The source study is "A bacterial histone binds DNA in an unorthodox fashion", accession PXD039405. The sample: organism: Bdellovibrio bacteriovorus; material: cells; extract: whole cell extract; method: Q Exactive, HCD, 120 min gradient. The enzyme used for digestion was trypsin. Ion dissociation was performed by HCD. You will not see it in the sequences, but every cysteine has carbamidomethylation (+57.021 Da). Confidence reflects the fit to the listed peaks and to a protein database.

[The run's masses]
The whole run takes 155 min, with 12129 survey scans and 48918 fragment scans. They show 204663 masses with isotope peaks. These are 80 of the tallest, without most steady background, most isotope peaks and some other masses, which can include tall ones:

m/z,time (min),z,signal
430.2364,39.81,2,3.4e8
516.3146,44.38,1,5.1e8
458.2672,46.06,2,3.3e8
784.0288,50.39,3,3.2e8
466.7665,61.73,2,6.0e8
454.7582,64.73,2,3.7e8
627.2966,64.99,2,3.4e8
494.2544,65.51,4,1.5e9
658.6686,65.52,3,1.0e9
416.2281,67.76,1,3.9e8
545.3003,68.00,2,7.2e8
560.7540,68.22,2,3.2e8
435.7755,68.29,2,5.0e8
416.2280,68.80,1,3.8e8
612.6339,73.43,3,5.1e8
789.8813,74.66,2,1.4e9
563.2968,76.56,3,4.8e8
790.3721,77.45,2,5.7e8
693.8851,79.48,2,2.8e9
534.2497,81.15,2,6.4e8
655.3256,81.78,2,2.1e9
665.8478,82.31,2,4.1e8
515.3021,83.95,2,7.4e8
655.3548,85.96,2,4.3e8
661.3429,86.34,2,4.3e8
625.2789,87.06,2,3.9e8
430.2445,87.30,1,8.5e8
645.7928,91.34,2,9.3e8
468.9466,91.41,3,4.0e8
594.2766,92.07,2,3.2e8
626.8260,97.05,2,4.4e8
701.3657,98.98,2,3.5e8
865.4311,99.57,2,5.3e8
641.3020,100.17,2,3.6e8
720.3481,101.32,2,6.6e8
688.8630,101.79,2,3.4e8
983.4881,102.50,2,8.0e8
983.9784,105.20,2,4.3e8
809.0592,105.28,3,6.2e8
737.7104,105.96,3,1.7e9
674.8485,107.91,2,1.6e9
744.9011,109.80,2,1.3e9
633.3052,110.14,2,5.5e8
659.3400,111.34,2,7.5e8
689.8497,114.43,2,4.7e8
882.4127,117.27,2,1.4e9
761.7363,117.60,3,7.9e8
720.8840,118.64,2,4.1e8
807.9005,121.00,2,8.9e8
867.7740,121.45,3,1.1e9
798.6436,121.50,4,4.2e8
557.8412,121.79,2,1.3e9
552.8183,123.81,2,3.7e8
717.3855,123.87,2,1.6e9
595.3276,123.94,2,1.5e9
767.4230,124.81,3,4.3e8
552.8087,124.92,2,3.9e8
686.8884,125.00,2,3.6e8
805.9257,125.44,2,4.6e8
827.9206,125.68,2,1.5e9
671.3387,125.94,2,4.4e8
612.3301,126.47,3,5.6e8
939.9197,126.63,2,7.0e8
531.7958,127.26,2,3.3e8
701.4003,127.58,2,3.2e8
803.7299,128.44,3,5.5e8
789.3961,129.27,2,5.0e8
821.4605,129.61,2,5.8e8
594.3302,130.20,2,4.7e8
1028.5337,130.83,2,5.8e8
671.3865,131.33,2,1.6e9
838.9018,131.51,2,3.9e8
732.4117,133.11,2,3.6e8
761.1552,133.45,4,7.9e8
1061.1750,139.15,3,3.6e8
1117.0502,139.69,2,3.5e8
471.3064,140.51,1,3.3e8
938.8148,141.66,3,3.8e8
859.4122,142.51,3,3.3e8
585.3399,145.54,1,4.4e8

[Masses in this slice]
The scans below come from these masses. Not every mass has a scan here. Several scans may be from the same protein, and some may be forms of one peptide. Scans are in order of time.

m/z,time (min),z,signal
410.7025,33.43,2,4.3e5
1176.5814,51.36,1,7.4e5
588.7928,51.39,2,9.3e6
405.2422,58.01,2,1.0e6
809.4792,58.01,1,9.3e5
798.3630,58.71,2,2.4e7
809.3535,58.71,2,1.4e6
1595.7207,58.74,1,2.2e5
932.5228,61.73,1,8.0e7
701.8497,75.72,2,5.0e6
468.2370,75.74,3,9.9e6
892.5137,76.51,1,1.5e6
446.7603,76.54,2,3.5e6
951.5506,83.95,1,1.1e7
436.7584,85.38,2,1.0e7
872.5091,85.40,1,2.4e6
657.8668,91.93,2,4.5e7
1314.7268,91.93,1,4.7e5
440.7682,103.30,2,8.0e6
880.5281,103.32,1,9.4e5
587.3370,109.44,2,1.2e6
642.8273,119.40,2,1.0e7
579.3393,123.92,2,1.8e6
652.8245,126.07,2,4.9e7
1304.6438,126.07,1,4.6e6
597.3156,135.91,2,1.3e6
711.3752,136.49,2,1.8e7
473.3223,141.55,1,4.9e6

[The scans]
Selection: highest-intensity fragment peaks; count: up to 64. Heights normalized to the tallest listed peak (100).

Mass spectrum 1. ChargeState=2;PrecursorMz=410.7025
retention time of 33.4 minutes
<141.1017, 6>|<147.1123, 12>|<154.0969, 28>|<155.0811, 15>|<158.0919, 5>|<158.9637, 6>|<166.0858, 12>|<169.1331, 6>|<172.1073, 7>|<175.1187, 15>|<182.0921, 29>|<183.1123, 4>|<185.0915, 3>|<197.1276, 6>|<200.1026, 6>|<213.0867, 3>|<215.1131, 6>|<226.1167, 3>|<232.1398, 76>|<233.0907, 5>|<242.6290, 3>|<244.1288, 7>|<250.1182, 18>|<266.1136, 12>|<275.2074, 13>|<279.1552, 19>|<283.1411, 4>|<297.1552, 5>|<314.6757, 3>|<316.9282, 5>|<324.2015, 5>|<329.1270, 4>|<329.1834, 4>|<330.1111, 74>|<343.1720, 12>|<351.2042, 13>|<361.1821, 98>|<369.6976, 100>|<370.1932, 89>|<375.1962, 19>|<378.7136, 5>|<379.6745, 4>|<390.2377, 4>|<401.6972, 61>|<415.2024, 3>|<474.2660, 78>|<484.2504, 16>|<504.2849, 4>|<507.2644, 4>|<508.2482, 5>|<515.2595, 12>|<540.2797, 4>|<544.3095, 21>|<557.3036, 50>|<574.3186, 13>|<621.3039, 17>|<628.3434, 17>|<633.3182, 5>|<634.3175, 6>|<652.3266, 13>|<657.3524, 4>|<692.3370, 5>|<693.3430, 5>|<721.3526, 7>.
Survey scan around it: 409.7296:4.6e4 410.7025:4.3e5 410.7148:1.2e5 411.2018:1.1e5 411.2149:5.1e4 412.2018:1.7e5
Peak annotations: 361.1821: y3+ | 474.2660: y4+ | 232.1398: y2+ | 330.1111: b3-NH3+ | 401.6972: precursor-H2O++ | 557.3036: y5-CH4SO+ | 182.0921: b2-H2O+ | 628.3434: y6-CH4SO+ | 621.3039: y5+ | 175.1187: y1+ | 343.1720: y3-H2O+ | 172.1073: a2+ | 215.1131: y2-NH3+ | 200.1026: b2+ | 692.3370: y6+ | 158.0919: y1-NH3+ | 329.1270: b3-H2O+ | 283.1411: b3-CH4SO+
Ranking: {"QAM[Oxidation]IEGR": "99%"}
From: Transcription elongation factor GreA (greA, Q6ML22)

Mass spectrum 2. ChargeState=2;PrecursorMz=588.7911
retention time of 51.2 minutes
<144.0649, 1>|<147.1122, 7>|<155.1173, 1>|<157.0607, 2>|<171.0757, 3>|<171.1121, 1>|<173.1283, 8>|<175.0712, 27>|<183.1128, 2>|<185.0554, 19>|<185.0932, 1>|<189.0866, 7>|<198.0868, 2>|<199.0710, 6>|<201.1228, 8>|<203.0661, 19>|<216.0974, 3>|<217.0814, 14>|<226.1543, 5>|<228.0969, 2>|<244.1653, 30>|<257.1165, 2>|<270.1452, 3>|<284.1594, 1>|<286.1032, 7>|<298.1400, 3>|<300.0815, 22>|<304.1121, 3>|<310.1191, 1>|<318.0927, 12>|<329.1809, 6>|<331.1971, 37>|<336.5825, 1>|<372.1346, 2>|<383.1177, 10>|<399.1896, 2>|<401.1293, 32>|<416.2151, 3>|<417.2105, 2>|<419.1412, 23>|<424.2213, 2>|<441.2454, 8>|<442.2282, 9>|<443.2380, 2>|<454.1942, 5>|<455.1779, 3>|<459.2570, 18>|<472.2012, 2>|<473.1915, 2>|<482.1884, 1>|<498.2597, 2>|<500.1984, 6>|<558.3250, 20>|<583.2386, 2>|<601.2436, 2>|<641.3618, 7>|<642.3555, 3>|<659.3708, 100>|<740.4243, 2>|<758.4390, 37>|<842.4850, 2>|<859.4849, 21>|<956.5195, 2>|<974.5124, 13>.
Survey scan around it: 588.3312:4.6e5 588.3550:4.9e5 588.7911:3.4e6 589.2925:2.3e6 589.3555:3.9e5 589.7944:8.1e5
Peak annotations: 659.3708: y6+ | 758.4390: y7+ | 331.1971: y3+ | 401.1293: b4-H2O+ | 244.1653: y2+ | 175.0712: a2+ | 419.1412: b4+ | 300.0815: b3-H2O+ | 859.4849: y8+ | 558.3250: y5+ | 185.0554: b2-H2O+ | 203.0661: b2+ | 459.2570: y4+ | 217.0814: int DT | 974.5124: y9+ | 318.0927: b3+ | 442.2282: y4-NH3+ | 441.2454: y4-H2O+ | 173.1283: int TV-CO | 201.1228: int TV | 286.1032: int SDT-H2O | 147.1122: y1+ | 641.3618: y6-H2O+ | 189.0866: int DT-CO | 199.0710: int DT-H2O | 500.1984: b5-H2O+ | 329.1809: int TVQ | 226.1543: y2-H2O+ | 216.0974: int QS | 304.1121: int SDT | 416.2151: int TVQS | 198.0868: int QS-H2O | 601.2436: b6-H2O+ | 183.1128: int TV-H2O | 740.4243: y7-H2O+ | 185.0932: int SP
Ranking: {"DSDTVTVQSPK": "99%"}
From: Transcription elongation factor GreA (greA, Q6ML22)

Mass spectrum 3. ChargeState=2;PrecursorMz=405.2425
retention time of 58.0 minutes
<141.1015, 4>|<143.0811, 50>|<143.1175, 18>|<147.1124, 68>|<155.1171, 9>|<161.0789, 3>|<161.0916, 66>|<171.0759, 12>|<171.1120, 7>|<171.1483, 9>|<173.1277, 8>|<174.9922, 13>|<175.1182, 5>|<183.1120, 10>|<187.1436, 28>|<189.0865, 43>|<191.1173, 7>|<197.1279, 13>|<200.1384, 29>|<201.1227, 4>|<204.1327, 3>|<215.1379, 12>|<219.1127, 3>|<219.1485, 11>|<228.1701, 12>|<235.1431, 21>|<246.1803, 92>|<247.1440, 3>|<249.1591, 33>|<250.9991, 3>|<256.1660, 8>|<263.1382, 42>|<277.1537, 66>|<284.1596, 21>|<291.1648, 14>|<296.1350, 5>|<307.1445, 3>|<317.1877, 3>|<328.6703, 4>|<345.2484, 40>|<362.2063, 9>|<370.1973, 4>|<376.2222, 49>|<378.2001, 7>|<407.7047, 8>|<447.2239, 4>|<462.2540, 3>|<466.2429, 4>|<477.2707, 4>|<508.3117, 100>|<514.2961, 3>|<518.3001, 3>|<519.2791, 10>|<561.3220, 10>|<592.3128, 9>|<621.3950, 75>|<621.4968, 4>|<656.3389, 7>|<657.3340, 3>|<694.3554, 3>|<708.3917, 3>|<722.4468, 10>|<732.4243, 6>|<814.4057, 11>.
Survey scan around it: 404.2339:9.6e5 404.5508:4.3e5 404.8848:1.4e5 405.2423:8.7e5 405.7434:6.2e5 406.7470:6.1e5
Peak annotations: 508.3117: y4+ | 246.1803: y2+ | 621.3950: y5+ | 147.1124: y1+ | 161.0916: a2+ | 277.1537: int IY | 376.2222: int IYV | 189.0865: b2+ | 263.1382: int YV | 345.2484: y3+ | 249.1591: int IY-CO | 187.1436: int TI-CO | 235.1431: int YV-CO | 284.1596: b3-H2O+ | 197.1279: int TI-H2O | 171.0759: b2-H2O+ | 228.1701: y2-H2O+ | 215.1379: int TI | 722.4468: y6+ | 362.2063: int YVV | 378.2001: int TIY | 477.2707: int TIYV | 447.2239: b4-H2O+
Ranking: {"STIYVVK": "99%"}
From: Uncharacterized protein (Bd2109, Q6MLA6)

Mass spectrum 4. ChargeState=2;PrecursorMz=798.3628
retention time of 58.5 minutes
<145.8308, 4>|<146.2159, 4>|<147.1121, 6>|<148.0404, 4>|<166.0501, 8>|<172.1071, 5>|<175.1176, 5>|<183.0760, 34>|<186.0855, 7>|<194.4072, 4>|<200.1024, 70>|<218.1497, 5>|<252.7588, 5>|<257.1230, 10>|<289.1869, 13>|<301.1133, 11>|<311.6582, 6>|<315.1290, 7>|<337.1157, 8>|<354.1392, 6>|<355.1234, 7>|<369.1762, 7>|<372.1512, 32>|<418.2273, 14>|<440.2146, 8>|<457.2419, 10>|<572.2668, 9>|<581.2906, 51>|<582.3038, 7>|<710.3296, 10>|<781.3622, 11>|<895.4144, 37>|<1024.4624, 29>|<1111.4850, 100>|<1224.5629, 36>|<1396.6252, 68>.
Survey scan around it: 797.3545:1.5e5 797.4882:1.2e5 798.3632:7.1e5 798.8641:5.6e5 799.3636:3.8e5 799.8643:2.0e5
Peak annotations: 1111.4850: y10+ | 200.1024: b2+ | 1396.6252: y13+ | 581.2906: y5+ | 895.4144: y8+ | 1224.5629: y11+ | 183.0760: b2-NH3+ | 372.1512: b4+ | 1024.4624: y9+ | 418.2273: y4+ | 289.1869: y3+ | 781.3622: y7+ | 301.1133: int QGD | 257.1230: b3+ | 710.3296: y6+ | 572.2668: b6+ | 186.0855: int QG | 315.1290: int ENA | 355.1234: b4-NH3+ | 147.1121: y1+ | 354.1392: b4-H2O+ | 172.1071: a2+ | 218.1497: y2+
Ranking: {"AQGDISENAEYEAAK": "99%"}
From: Transcription elongation factor GreA (greA, Q6ML22)

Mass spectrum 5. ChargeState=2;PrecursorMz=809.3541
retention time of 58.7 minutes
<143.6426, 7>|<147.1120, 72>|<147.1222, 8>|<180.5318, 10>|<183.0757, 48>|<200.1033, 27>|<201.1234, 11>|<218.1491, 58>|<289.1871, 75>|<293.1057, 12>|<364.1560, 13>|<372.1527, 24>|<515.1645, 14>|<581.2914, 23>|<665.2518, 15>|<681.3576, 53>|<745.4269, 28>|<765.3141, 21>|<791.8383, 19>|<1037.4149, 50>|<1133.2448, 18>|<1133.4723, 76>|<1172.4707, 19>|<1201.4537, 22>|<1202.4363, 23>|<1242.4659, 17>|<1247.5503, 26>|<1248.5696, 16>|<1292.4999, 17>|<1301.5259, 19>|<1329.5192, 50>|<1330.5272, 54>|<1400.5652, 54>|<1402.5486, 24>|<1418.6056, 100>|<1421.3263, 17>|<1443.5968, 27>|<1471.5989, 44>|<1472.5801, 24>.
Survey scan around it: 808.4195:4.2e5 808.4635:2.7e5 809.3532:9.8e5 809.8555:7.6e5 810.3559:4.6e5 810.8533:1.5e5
Against scan 4, this peptide measures about 21.98 Da heavier. Recurring here: that scan's b2+, b4+, y1+, y2+, y3+ and y5+. Moved by the same mass: that scan's y10+ to 1133.4723, y13+ to 1418.6056.
Peak annotations: 1418.6056: y13+ | 1133.4723: y10+ | 289.1871: y3+ | 147.1120: y1+ | 218.1491: y2+ | 1330.5272: b12+ isotope | 1400.5652: b13+ | 1037.4149: b10+ | 1329.5192: b12+ | 183.0757: b2-NH3+ | 1471.5989: b14+ | 200.1033: b2+ | 1443.5968: a14+ | 372.1527: b4+ | 581.2914: y5+ | 765.3141: y14-NH3++ | 1301.5259: a12+ | 201.1234: y2-NH3+
Ranking: {"AQGDISENAEYEAAK and a sodium ion in place of a proton (+21.982 Da), position not fixed by the fragments": "90%"}
From: Transcription elongation factor GreA (greA, Q6ML22)

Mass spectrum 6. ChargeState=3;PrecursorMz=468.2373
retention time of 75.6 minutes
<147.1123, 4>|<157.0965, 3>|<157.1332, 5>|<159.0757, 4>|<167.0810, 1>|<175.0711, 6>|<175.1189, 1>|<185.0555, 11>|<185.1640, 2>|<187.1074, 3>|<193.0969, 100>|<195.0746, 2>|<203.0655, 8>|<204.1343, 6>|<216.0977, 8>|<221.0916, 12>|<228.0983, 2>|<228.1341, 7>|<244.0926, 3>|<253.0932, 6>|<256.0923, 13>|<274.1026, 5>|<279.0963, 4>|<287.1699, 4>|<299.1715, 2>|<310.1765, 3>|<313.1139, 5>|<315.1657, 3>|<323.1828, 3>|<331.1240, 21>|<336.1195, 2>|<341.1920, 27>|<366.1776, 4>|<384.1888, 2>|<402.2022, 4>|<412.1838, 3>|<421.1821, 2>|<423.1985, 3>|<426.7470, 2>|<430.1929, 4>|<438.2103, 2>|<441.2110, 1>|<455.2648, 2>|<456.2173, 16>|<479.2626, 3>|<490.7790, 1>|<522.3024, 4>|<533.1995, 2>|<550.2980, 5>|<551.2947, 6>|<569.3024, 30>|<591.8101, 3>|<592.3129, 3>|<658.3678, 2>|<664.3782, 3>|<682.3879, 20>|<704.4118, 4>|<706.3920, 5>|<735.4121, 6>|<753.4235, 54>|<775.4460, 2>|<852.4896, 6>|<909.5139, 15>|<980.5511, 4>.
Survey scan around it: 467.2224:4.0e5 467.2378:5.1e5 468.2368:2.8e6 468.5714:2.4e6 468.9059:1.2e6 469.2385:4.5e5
Peak annotations: 193.0969: a2+ | 753.4235: y7+ | 569.3024: y5+ | 341.1920: y3+ | 331.1240: int DSAG | 682.3879: y6+ | 456.2173: y4+ | 909.5139: y9+ | 256.0923: int DSA-H2O | 221.0916: b2+ | 185.0555: int DS-H2O | 203.0655: int DS | 216.0977: int SAG | 228.1341: int AGV | 852.4896: y8+ | 735.4121: y7-H2O+ | 204.1343: y2+ | 253.0932: int DH | 551.2947: y5-H2O+ | 175.0711: int DS-CO | 274.1026: int DSA | 159.0757: int SA | 279.0963: int YD | 980.5511: y10+ | 366.1776: int LDH | 147.1123: y1+ | 323.1828: y3-H2O+ | 157.0965: int GV | 479.2626: int ILDH | 315.1657: int SAGV | 664.3782: y6-H2O+ | 187.1074: y2-NH3+ | 592.3129: y12++ isotope | 591.8101: y12++ | 423.1985: int LDHG | 299.1715: int AGVA | 455.2648: y9++ | 336.1195: b3+ | 426.7470: y8++ | 438.2103: y4-H2O+ | 533.1995: b6-H2O+ | 490.7790: y10++
Ranking: {"GYDSAGVAILDHGK": "99%"}
From: Glutamine--fructose-6-phosphate aminotransferase [isomerizing] (glmS, Q6MHW0)

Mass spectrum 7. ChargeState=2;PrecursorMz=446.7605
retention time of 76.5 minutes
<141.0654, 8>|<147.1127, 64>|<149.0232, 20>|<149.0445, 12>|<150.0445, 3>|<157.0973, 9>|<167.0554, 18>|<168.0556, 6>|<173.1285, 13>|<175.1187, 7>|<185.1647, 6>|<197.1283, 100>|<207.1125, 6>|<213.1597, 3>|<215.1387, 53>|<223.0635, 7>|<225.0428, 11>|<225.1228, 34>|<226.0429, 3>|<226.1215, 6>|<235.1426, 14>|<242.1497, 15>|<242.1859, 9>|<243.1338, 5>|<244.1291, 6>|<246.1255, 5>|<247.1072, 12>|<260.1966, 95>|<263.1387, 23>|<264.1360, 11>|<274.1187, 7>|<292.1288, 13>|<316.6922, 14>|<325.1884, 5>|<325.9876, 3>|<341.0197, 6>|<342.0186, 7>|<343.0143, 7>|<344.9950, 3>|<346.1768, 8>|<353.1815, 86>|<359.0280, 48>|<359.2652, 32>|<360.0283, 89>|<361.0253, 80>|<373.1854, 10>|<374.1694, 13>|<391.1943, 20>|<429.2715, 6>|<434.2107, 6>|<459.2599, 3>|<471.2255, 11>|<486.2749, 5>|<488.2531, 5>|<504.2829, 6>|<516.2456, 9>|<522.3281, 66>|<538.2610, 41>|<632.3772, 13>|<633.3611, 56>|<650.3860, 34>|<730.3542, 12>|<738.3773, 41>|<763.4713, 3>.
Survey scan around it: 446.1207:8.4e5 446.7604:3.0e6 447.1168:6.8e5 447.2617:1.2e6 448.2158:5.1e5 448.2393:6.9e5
Peak annotations: 260.1966: y2+ | 353.1815: b3-H2O+ | 522.3281: y4+ | 147.1127: y1+ | 633.3611: y5-NH3+ | 215.1387: a2+ | 225.1228: b2-H2O+ | 650.3860: y5+ | 359.2652: y3+ | 391.1943: int QYV | 242.1859: y2-H2O+ | 516.2456: b4-H2O+ | 504.2829: int LQYV | 243.1338: b2+ | 763.4713: y6+
Ranking: {"ELQYVLK": "99%"}
From: Uncharacterized protein (Bd2109, Q6MLA6)

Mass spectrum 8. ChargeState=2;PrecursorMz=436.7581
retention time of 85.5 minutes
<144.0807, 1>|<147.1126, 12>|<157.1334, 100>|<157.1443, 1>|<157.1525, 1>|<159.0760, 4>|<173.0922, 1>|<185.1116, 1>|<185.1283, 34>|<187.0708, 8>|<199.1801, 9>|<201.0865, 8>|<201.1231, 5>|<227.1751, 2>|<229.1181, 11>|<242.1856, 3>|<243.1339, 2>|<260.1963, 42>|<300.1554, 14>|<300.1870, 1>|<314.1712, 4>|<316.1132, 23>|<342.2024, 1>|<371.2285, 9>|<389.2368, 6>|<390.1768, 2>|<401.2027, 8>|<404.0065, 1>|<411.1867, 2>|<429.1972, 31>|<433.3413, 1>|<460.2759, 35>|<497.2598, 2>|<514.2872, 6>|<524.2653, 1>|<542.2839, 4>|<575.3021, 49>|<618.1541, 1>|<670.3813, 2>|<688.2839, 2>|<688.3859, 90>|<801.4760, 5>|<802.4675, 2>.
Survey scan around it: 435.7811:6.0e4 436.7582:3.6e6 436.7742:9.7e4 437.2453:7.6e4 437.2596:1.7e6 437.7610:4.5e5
Peak annotations: 157.1334: a2+ | 688.3859: y6+ | 575.3021: y5+ | 260.1963: y2+ | 460.2759: y4+ | 185.1283: b2+ | 429.1972: int LDAE | 316.1132: int DAE | 300.1554: int LDA | 147.1126: y1+ | 229.1181: int LD | 199.1801: int LL-CO | 371.2285: y3-H2O+ | 201.0865: int AE | 187.0708: int DA | 389.2368: y3+ | 801.4760: y7+ | 201.1231: int LD-CO | 314.1712: int AEL | 159.0760: int DA-CO | 242.1856: y2-H2O+ | 227.1751: int LL | 670.3813: y6-H2O+ | 243.1339: int EL | 342.2024: int LLD | 173.0922: int AE-CO
Ranking: {"ALLDAELK": "99%"}
From: Transcription elongation factor GreA (greA, Q6ML22)

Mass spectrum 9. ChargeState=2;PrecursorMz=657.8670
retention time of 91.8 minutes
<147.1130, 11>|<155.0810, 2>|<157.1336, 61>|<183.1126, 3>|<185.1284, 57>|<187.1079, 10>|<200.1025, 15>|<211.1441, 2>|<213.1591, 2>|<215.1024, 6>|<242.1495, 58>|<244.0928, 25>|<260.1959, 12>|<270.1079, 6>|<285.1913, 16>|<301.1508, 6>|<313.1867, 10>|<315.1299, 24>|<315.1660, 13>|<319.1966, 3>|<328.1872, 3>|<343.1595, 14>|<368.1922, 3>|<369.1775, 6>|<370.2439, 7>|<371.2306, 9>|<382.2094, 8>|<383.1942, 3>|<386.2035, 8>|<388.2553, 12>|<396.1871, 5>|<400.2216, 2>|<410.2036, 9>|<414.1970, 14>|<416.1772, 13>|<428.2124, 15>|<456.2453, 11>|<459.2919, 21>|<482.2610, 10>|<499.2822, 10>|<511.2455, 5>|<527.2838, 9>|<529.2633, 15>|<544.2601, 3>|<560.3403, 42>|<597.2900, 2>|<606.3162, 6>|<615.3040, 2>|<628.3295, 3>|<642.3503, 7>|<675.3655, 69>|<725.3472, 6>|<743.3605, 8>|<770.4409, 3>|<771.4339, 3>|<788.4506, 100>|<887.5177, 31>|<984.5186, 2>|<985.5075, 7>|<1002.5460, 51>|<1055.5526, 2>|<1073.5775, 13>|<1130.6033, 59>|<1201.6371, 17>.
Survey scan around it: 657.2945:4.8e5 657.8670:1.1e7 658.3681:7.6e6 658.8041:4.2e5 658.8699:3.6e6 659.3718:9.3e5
Peak annotations: 788.4506: y7+ | 675.3655: y6+ | 157.1336: a2+ | 1130.6033: y11+ | 242.1495: b3+ | 185.1284: b2+ | 1002.5460: y9+ | 560.3403: y5+ | 887.5177: y8+ | 244.0928: int GAD | 315.1299: int AGAD | 459.2919: y4+ | 1201.6371: y12+ | 285.1913: a4+ | 428.2124: b5+ | 200.1025: int AQ | 343.1595: int GADV | 1073.5775: y10+ | 416.1772: int DTAQ | 260.1959: y2+ | 388.2553: y3+ | 147.1130: y1+ | 313.1867: b4+ | 187.1079: int DV-CO | 371.2306: y3-NH3+ | 527.2838: b6+ | 410.2036: b5-H2O+ | 370.2439: y3-H2O+ | 301.1508: int TAQ | 215.1024: int DV | 770.4409: y7-H2O+ | 328.1872: int DVI | 400.2216: a5+ | 213.1591: int VI
Ranking: {"LAGADVIDTAQIK": "99%"}
From: Transcription elongation factor GreA (greA, Q6ML22)

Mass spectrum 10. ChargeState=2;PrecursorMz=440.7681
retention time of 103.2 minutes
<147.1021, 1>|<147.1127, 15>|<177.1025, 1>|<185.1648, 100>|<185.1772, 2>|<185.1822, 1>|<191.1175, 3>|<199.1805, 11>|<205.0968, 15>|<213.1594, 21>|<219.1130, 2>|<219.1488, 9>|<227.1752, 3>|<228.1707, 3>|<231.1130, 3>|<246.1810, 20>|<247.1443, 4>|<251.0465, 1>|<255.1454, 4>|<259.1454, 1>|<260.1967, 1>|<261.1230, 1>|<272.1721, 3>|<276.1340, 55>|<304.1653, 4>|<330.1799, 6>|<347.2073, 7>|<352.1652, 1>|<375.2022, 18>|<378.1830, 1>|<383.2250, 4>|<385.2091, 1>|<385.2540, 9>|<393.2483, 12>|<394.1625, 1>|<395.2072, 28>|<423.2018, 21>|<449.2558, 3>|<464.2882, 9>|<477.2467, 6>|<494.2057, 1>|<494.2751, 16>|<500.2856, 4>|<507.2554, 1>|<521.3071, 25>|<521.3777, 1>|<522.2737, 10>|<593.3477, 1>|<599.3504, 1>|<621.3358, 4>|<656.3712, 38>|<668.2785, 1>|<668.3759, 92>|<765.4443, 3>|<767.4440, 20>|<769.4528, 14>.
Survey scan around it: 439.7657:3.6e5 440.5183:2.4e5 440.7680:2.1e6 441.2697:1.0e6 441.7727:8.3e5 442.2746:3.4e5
Peak annotations: 185.1648: a2+ | 668.3759: y6+ | 276.1340: int FGA | 521.3071: y5+ | 423.2018: int FGAF | 213.1594: b2+ | 767.4440: y7+ | 246.1810: y2+ | 375.2022: int VFGA | 205.0968: int FG | 147.1127: y1+ | 393.2483: y3+ | 219.1488: int VF-CO | 464.2882: y4+ | 304.1653: int VFG | 247.1443: int VF | 228.1707: y2-H2O+ | 191.1175: int AF-CO | 219.1130: int AF | 177.1025: int FG-CO
Ranking: {"IVFGAFVK": "99%"}
From: Transcription elongation factor GreA (greA, Q6ML22)

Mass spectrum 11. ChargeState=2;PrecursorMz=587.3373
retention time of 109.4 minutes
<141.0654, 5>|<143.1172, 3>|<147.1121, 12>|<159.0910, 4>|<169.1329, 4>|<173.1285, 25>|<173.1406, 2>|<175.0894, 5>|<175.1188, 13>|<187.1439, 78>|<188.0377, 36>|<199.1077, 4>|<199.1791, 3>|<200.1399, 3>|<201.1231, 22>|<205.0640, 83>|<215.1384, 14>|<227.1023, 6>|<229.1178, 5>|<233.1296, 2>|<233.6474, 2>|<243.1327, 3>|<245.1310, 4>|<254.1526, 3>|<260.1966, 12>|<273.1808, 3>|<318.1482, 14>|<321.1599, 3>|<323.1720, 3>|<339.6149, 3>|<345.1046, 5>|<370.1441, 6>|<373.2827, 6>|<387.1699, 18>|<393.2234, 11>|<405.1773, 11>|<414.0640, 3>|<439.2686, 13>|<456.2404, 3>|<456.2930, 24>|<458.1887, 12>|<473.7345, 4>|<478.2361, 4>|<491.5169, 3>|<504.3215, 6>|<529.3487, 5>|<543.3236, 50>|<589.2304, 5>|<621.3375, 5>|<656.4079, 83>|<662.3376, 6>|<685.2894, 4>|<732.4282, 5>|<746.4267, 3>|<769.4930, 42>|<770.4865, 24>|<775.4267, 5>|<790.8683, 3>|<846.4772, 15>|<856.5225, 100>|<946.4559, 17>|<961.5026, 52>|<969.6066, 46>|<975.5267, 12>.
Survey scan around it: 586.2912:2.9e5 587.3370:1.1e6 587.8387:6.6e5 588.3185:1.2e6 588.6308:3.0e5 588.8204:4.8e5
Peak annotations: 856.5225: y8+ | 205.0640: b2+ | 656.4079: y6+ | 543.3236: y5+ | 969.6066: y9+ | 769.4930: y7+ | 173.1285: int IS-CO | 456.2930: y4+ | 201.1231: int IS | 387.1699: b4-H2O+ | 318.1482: b3+ | 439.2686: y4-NH3+ | 175.1188: y1+ | 405.1773: b4+ | 141.0654: b2-CH4SO+
Ranking: {"GM[Oxidation]ISILSPLAR": "99%"}
From: Transcription elongation factor GreA (greA, Q6ML22)

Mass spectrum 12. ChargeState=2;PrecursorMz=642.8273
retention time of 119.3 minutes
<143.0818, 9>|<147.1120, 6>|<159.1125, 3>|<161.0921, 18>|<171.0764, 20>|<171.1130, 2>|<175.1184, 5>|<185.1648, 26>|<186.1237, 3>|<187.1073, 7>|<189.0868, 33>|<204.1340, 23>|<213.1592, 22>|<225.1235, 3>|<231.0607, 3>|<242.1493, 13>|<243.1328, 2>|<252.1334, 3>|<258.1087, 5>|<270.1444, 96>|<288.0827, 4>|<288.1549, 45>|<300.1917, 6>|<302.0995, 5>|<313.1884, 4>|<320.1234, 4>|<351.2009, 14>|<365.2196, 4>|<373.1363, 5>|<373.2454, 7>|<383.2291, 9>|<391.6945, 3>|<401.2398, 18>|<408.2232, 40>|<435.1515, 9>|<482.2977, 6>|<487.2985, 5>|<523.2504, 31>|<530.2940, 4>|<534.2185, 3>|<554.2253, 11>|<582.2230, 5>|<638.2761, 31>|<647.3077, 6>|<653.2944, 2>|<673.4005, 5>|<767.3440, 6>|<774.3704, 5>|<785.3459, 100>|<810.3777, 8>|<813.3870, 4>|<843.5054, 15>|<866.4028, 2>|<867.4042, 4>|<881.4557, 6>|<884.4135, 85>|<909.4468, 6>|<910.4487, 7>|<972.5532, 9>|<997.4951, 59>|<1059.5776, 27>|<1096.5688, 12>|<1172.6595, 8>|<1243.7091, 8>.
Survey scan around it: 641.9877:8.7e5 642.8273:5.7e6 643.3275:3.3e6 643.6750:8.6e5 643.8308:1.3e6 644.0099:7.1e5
Peak annotations: 785.3459: y7+ | 270.1444: b3-H2O+ | 884.4135: y8+ | 997.4951: y9+ | 288.1549: b3+ | 408.2232: y4+ | 189.0868: b2+ | 523.2504: y5+ | 638.2761: y6+ | 185.1648: int VL-CO | 204.1340: y2+ | 213.1592: int VL | 171.0764: b2-H2O+ | 161.0921: a2+ | 401.2398: b4+ | 351.2009: y3+ | 1096.5688: y10+ | 435.1515: int FDDG | 383.2291: b4-H2O+ | 373.2454: a4+ | 187.1073: y2-NH3+ | 147.1120: y1+ | 482.2977: b5-H2O+ | 300.1917: int SVL | 288.0827: int DDG | 320.1234: int DGF | 186.1237: y2-H2O+ | 231.0607: int DD | 866.4028: y8-H2O+
Ranking: {"TSVLVFDDGFGK": "99%"}
From: Uncharacterized protein (Bd2109, Q6MLA6)

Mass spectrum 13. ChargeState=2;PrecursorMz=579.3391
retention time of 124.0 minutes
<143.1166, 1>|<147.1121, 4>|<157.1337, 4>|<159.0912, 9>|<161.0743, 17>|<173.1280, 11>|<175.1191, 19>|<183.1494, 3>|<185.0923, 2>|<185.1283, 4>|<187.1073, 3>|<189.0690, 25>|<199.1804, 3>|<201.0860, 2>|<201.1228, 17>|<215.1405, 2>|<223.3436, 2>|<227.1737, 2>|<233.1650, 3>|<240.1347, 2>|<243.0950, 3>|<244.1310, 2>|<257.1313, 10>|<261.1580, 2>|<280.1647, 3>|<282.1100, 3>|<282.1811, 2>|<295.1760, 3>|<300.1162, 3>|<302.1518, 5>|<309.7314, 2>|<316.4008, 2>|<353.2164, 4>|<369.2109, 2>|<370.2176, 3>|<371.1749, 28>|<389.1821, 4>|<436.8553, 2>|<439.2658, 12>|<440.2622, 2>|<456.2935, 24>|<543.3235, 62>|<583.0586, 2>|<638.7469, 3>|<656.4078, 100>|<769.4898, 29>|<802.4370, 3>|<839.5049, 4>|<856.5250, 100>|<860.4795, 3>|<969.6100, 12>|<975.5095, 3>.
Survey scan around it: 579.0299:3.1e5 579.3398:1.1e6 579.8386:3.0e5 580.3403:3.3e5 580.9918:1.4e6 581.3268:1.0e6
Compared with scan 11, the neutral mass is about 16.00 Da lighter. Shared peaks include scan 11's y1+, y4+, y5+, y6+, y7+, y8+ and y9+. Shifted by that mass: scan 11's b2+ to 189.0690, b3+ to 302.1518, b4+ to 389.1821.
Peak annotations: 656.4078: y6+ | 856.5250: y8+ | 543.3235: y5+ | 769.4898: y7+ | 371.1749: b4-H2O+ | 189.0690: b2+ | 456.2935: y4+ | 175.1191: y1+ | 161.0743: a2+ | 201.1228: int IS | 439.2658: y4-NH3+ | 969.6100: y9+ | 173.1280: int IS-CO | 302.1518: b3+ | 157.1337: int LA-CO | 389.1821: b4+ | 839.5049: y8-NH3+ | 185.1283: int LA | 199.1804: int IL-CO | 369.2109: int SPLA | 227.1737: int IL | 282.1811: int PLA | 185.0923: int SP
Ranking: {"GMISILSPLAR": "99%"}
From: Transcription elongation factor GreA (greA, Q6ML22)

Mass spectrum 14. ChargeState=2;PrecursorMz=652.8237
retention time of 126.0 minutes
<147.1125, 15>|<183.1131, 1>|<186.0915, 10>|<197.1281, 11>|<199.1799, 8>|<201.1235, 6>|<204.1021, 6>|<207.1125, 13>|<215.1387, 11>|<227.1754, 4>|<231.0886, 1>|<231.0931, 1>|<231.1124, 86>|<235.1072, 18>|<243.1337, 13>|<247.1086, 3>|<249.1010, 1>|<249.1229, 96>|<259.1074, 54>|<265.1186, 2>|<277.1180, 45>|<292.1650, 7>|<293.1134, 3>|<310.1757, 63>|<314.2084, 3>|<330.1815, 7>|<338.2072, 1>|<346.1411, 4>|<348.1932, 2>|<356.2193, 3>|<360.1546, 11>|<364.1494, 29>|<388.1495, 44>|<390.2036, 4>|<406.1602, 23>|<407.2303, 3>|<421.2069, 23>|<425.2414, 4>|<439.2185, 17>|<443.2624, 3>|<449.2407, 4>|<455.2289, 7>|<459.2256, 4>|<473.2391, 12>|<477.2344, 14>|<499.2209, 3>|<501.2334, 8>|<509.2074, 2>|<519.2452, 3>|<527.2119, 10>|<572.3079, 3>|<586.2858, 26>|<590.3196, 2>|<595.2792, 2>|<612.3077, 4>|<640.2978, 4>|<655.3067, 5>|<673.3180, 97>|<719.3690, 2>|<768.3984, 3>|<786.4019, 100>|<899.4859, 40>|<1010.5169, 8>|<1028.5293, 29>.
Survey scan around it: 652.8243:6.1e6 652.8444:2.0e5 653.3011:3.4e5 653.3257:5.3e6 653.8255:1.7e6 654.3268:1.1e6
Peak annotations: 786.4019: y6+ | 673.3180: y5+ | 249.1229: a2+ | 310.1757: y2+ | 259.1074: b2-H2O+ | 277.1180: b2+ | 388.1495: b3-H2O+ | 899.4859: y7+ | 364.1494: int SFE | 1028.5293: y8+ | 586.2858: y4+ | 406.1602: b3+ | 421.2069: y3-H2O+ | 235.1072: int SF | 439.2185: y3+ | 147.1125: y1+ | 477.2344: int ISFE | 207.1125: int SF-CO | 243.1337: int EI | 215.1387: int EI-CO | 527.2119: int SFEY | 1010.5169: y8-H2O+ | 199.1799: int II-CO | 501.2334: b4-H2O+ | 292.1650: y2-H2O+ | 330.1815: int ISF-H2O | 201.1235: int IS | 655.3067: y5-H2O+ | 227.1754: int II | 390.2036: int FEI | 346.1411: int SFE-H2O | 293.1134: int EY | 768.3984: y6-H2O+ | 356.2193: int EII | 314.2084: int IIS | 519.2452: b4+ | 265.1186: int EY-CO | 348.1932: int ISF | 183.1131: int IS-H2O | 338.2072: int EII-H2O
Ranking: {"EFEIISFEYK": "99%"}
From: Transcription elongation factor GreA (greA, Q6ML22)

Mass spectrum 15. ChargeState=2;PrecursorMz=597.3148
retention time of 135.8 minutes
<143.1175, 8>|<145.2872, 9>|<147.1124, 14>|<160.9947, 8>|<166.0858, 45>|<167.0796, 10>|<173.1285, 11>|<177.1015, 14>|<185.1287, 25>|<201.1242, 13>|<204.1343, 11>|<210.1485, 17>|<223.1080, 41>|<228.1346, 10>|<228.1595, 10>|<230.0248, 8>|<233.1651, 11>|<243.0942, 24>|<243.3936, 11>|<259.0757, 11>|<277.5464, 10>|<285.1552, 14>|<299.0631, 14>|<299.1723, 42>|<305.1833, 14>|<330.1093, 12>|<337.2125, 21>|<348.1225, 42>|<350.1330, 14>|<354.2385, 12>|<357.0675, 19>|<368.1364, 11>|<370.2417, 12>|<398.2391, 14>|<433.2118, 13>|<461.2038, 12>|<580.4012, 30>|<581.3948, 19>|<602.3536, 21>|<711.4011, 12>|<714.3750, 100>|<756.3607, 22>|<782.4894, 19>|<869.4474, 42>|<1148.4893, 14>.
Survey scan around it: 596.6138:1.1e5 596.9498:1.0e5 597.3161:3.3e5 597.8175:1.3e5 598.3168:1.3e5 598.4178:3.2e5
Peak annotations: 166.0858: y1+ | 348.1225: int AEM[Oxidation] | 299.1723: b3+ | 223.1080: y2+ | 185.1287: b2+ | 398.2391: b4+ | 285.1552: int ANV | 711.4011: b7+ | 461.2038: int LAEM[Oxidation] | 370.2417: a4+ | 330.1093: int AEM[Oxidation]-H2O
Ranking: {"LANVLAEM[Oxidation]IGF": "99%"}
From: Uncharacterized protein (Bd2109, Q6MLA6)

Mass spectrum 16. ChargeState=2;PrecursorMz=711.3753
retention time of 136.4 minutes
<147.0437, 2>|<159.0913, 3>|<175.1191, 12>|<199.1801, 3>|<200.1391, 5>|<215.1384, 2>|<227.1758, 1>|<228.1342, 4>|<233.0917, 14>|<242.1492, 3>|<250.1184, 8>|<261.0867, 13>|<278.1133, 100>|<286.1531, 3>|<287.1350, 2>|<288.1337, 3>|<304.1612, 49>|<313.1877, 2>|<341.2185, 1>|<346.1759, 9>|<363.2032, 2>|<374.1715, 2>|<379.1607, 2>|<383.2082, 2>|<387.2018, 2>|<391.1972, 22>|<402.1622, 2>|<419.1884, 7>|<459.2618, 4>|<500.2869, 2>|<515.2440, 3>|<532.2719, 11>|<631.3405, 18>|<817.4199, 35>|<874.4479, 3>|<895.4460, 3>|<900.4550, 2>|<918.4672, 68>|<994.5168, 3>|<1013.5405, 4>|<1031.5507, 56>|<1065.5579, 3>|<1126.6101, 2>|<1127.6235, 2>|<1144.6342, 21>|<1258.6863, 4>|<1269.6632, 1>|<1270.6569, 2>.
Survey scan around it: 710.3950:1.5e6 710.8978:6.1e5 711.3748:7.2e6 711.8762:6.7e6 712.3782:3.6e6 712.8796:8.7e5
Peak annotations: 278.1133: b2+ | 918.4672: y7+ | 1031.5507: y8+ | 304.1612: y2+ | 817.4199: y6+ | 391.1972: b3+ | 1144.6342: y9+ | 631.3405: y5+ | 261.0867: b2-NH3+ | 175.1191: y1+ | 532.2719: y4+ | 250.1184: a2+ | 419.1884: y3+ | 200.1391: int NI-CO | 1013.5405: y8-H2O+ | 228.1342: int NI | 1258.6863: y10+ | 286.1531: y2-H2O+ | 288.1337: int TW | 515.2440: y4-NH3+ | 199.1801: int IL-CO | 159.0913: Imm-W | 374.1715: b3-NH3+ | 215.1384: int LT | 402.1622: y3-NH3+ | 900.4550: y7-H2O+ | 500.2869: int LTWV | 363.2032: a3+ | 387.2018: int TWV | 287.1350: y2-NH3+ | 341.2185: int NIL | 227.1758: int IL
Ranking: {"YNILTWVLDER": "99%"}
From: Uncharacterized protein (Bd2109, Q6MLA6)

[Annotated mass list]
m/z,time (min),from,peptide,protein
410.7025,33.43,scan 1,QAM[Oxidation]IEGR,greA
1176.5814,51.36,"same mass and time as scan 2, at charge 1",DSDTVTVQSPK,greA
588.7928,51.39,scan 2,DSDTVTVQSPK,greA
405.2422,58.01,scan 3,STIYVVK,Uncharacterized protein (Q6MLA6)
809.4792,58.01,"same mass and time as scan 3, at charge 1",STIYVVK,Uncharacterized protein (Q6MLA6)
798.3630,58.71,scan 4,AQGDISENAEYEAAK,greA
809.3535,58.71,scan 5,AQGDISENAEYEAAK with a sodium ion in place of a proton (+21.982 Da) (unlocalised),greA
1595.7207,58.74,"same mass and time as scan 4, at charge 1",AQGDISENAEYEAAK,greA
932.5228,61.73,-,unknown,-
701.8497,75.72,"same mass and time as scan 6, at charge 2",GYDSAGVAILDHGK,glmS
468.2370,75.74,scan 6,GYDSAGVAILDHGK,glmS
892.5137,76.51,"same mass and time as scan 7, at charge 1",ELQYVLK,Uncharacterized protein (Q6MLA6)
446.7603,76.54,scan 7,ELQYVLK,Uncharacterized protein (Q6MLA6)
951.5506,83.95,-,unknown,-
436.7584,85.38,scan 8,ALLDAELK,greA
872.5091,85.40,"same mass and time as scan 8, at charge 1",ALLDAELK,greA
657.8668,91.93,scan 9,LAGADVIDTAQIK,greA
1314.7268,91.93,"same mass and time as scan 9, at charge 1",LAGADVIDTAQIK,greA
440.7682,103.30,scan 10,IVFGAFVK,greA
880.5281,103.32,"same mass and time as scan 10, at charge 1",IVFGAFVK,greA
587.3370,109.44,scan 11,GM[Oxidation]ISILSPLAR,greA
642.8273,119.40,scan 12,TSVLVFDDGFGK,Uncharacterized protein (Q6MLA6)
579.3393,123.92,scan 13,GMISILSPLAR,greA
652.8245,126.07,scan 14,EFEIISFEYK,greA
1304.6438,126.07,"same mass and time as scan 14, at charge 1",EFEIISFEYK,greA
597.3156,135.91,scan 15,LANVLAEM[Oxidation]IGF,Uncharacterized protein (Q6MLA6)
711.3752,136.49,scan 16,YNILTWVLDER,Uncharacterized protein (Q6MLA6)
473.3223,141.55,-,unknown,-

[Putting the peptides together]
- Scans 1, 2, 4, 5, 8, 9, 10, 11, 13 and 14: 8 peptides of Transcription elongation factor GreA (greA, Q6ML22). These scans cover residues 17-24, 43-57, 60-66, 74-86, 90-97, 122-132, 139-149 and 153-162 of its 162 residues.
- Scans 3, 7, 12, 15 and 16: 5 peptides of Uncharacterized protein (Bd2109, Q6MLA6). These scans cover residues 42-52, 121-127, 143-149 and 174-196 of its 196 residues.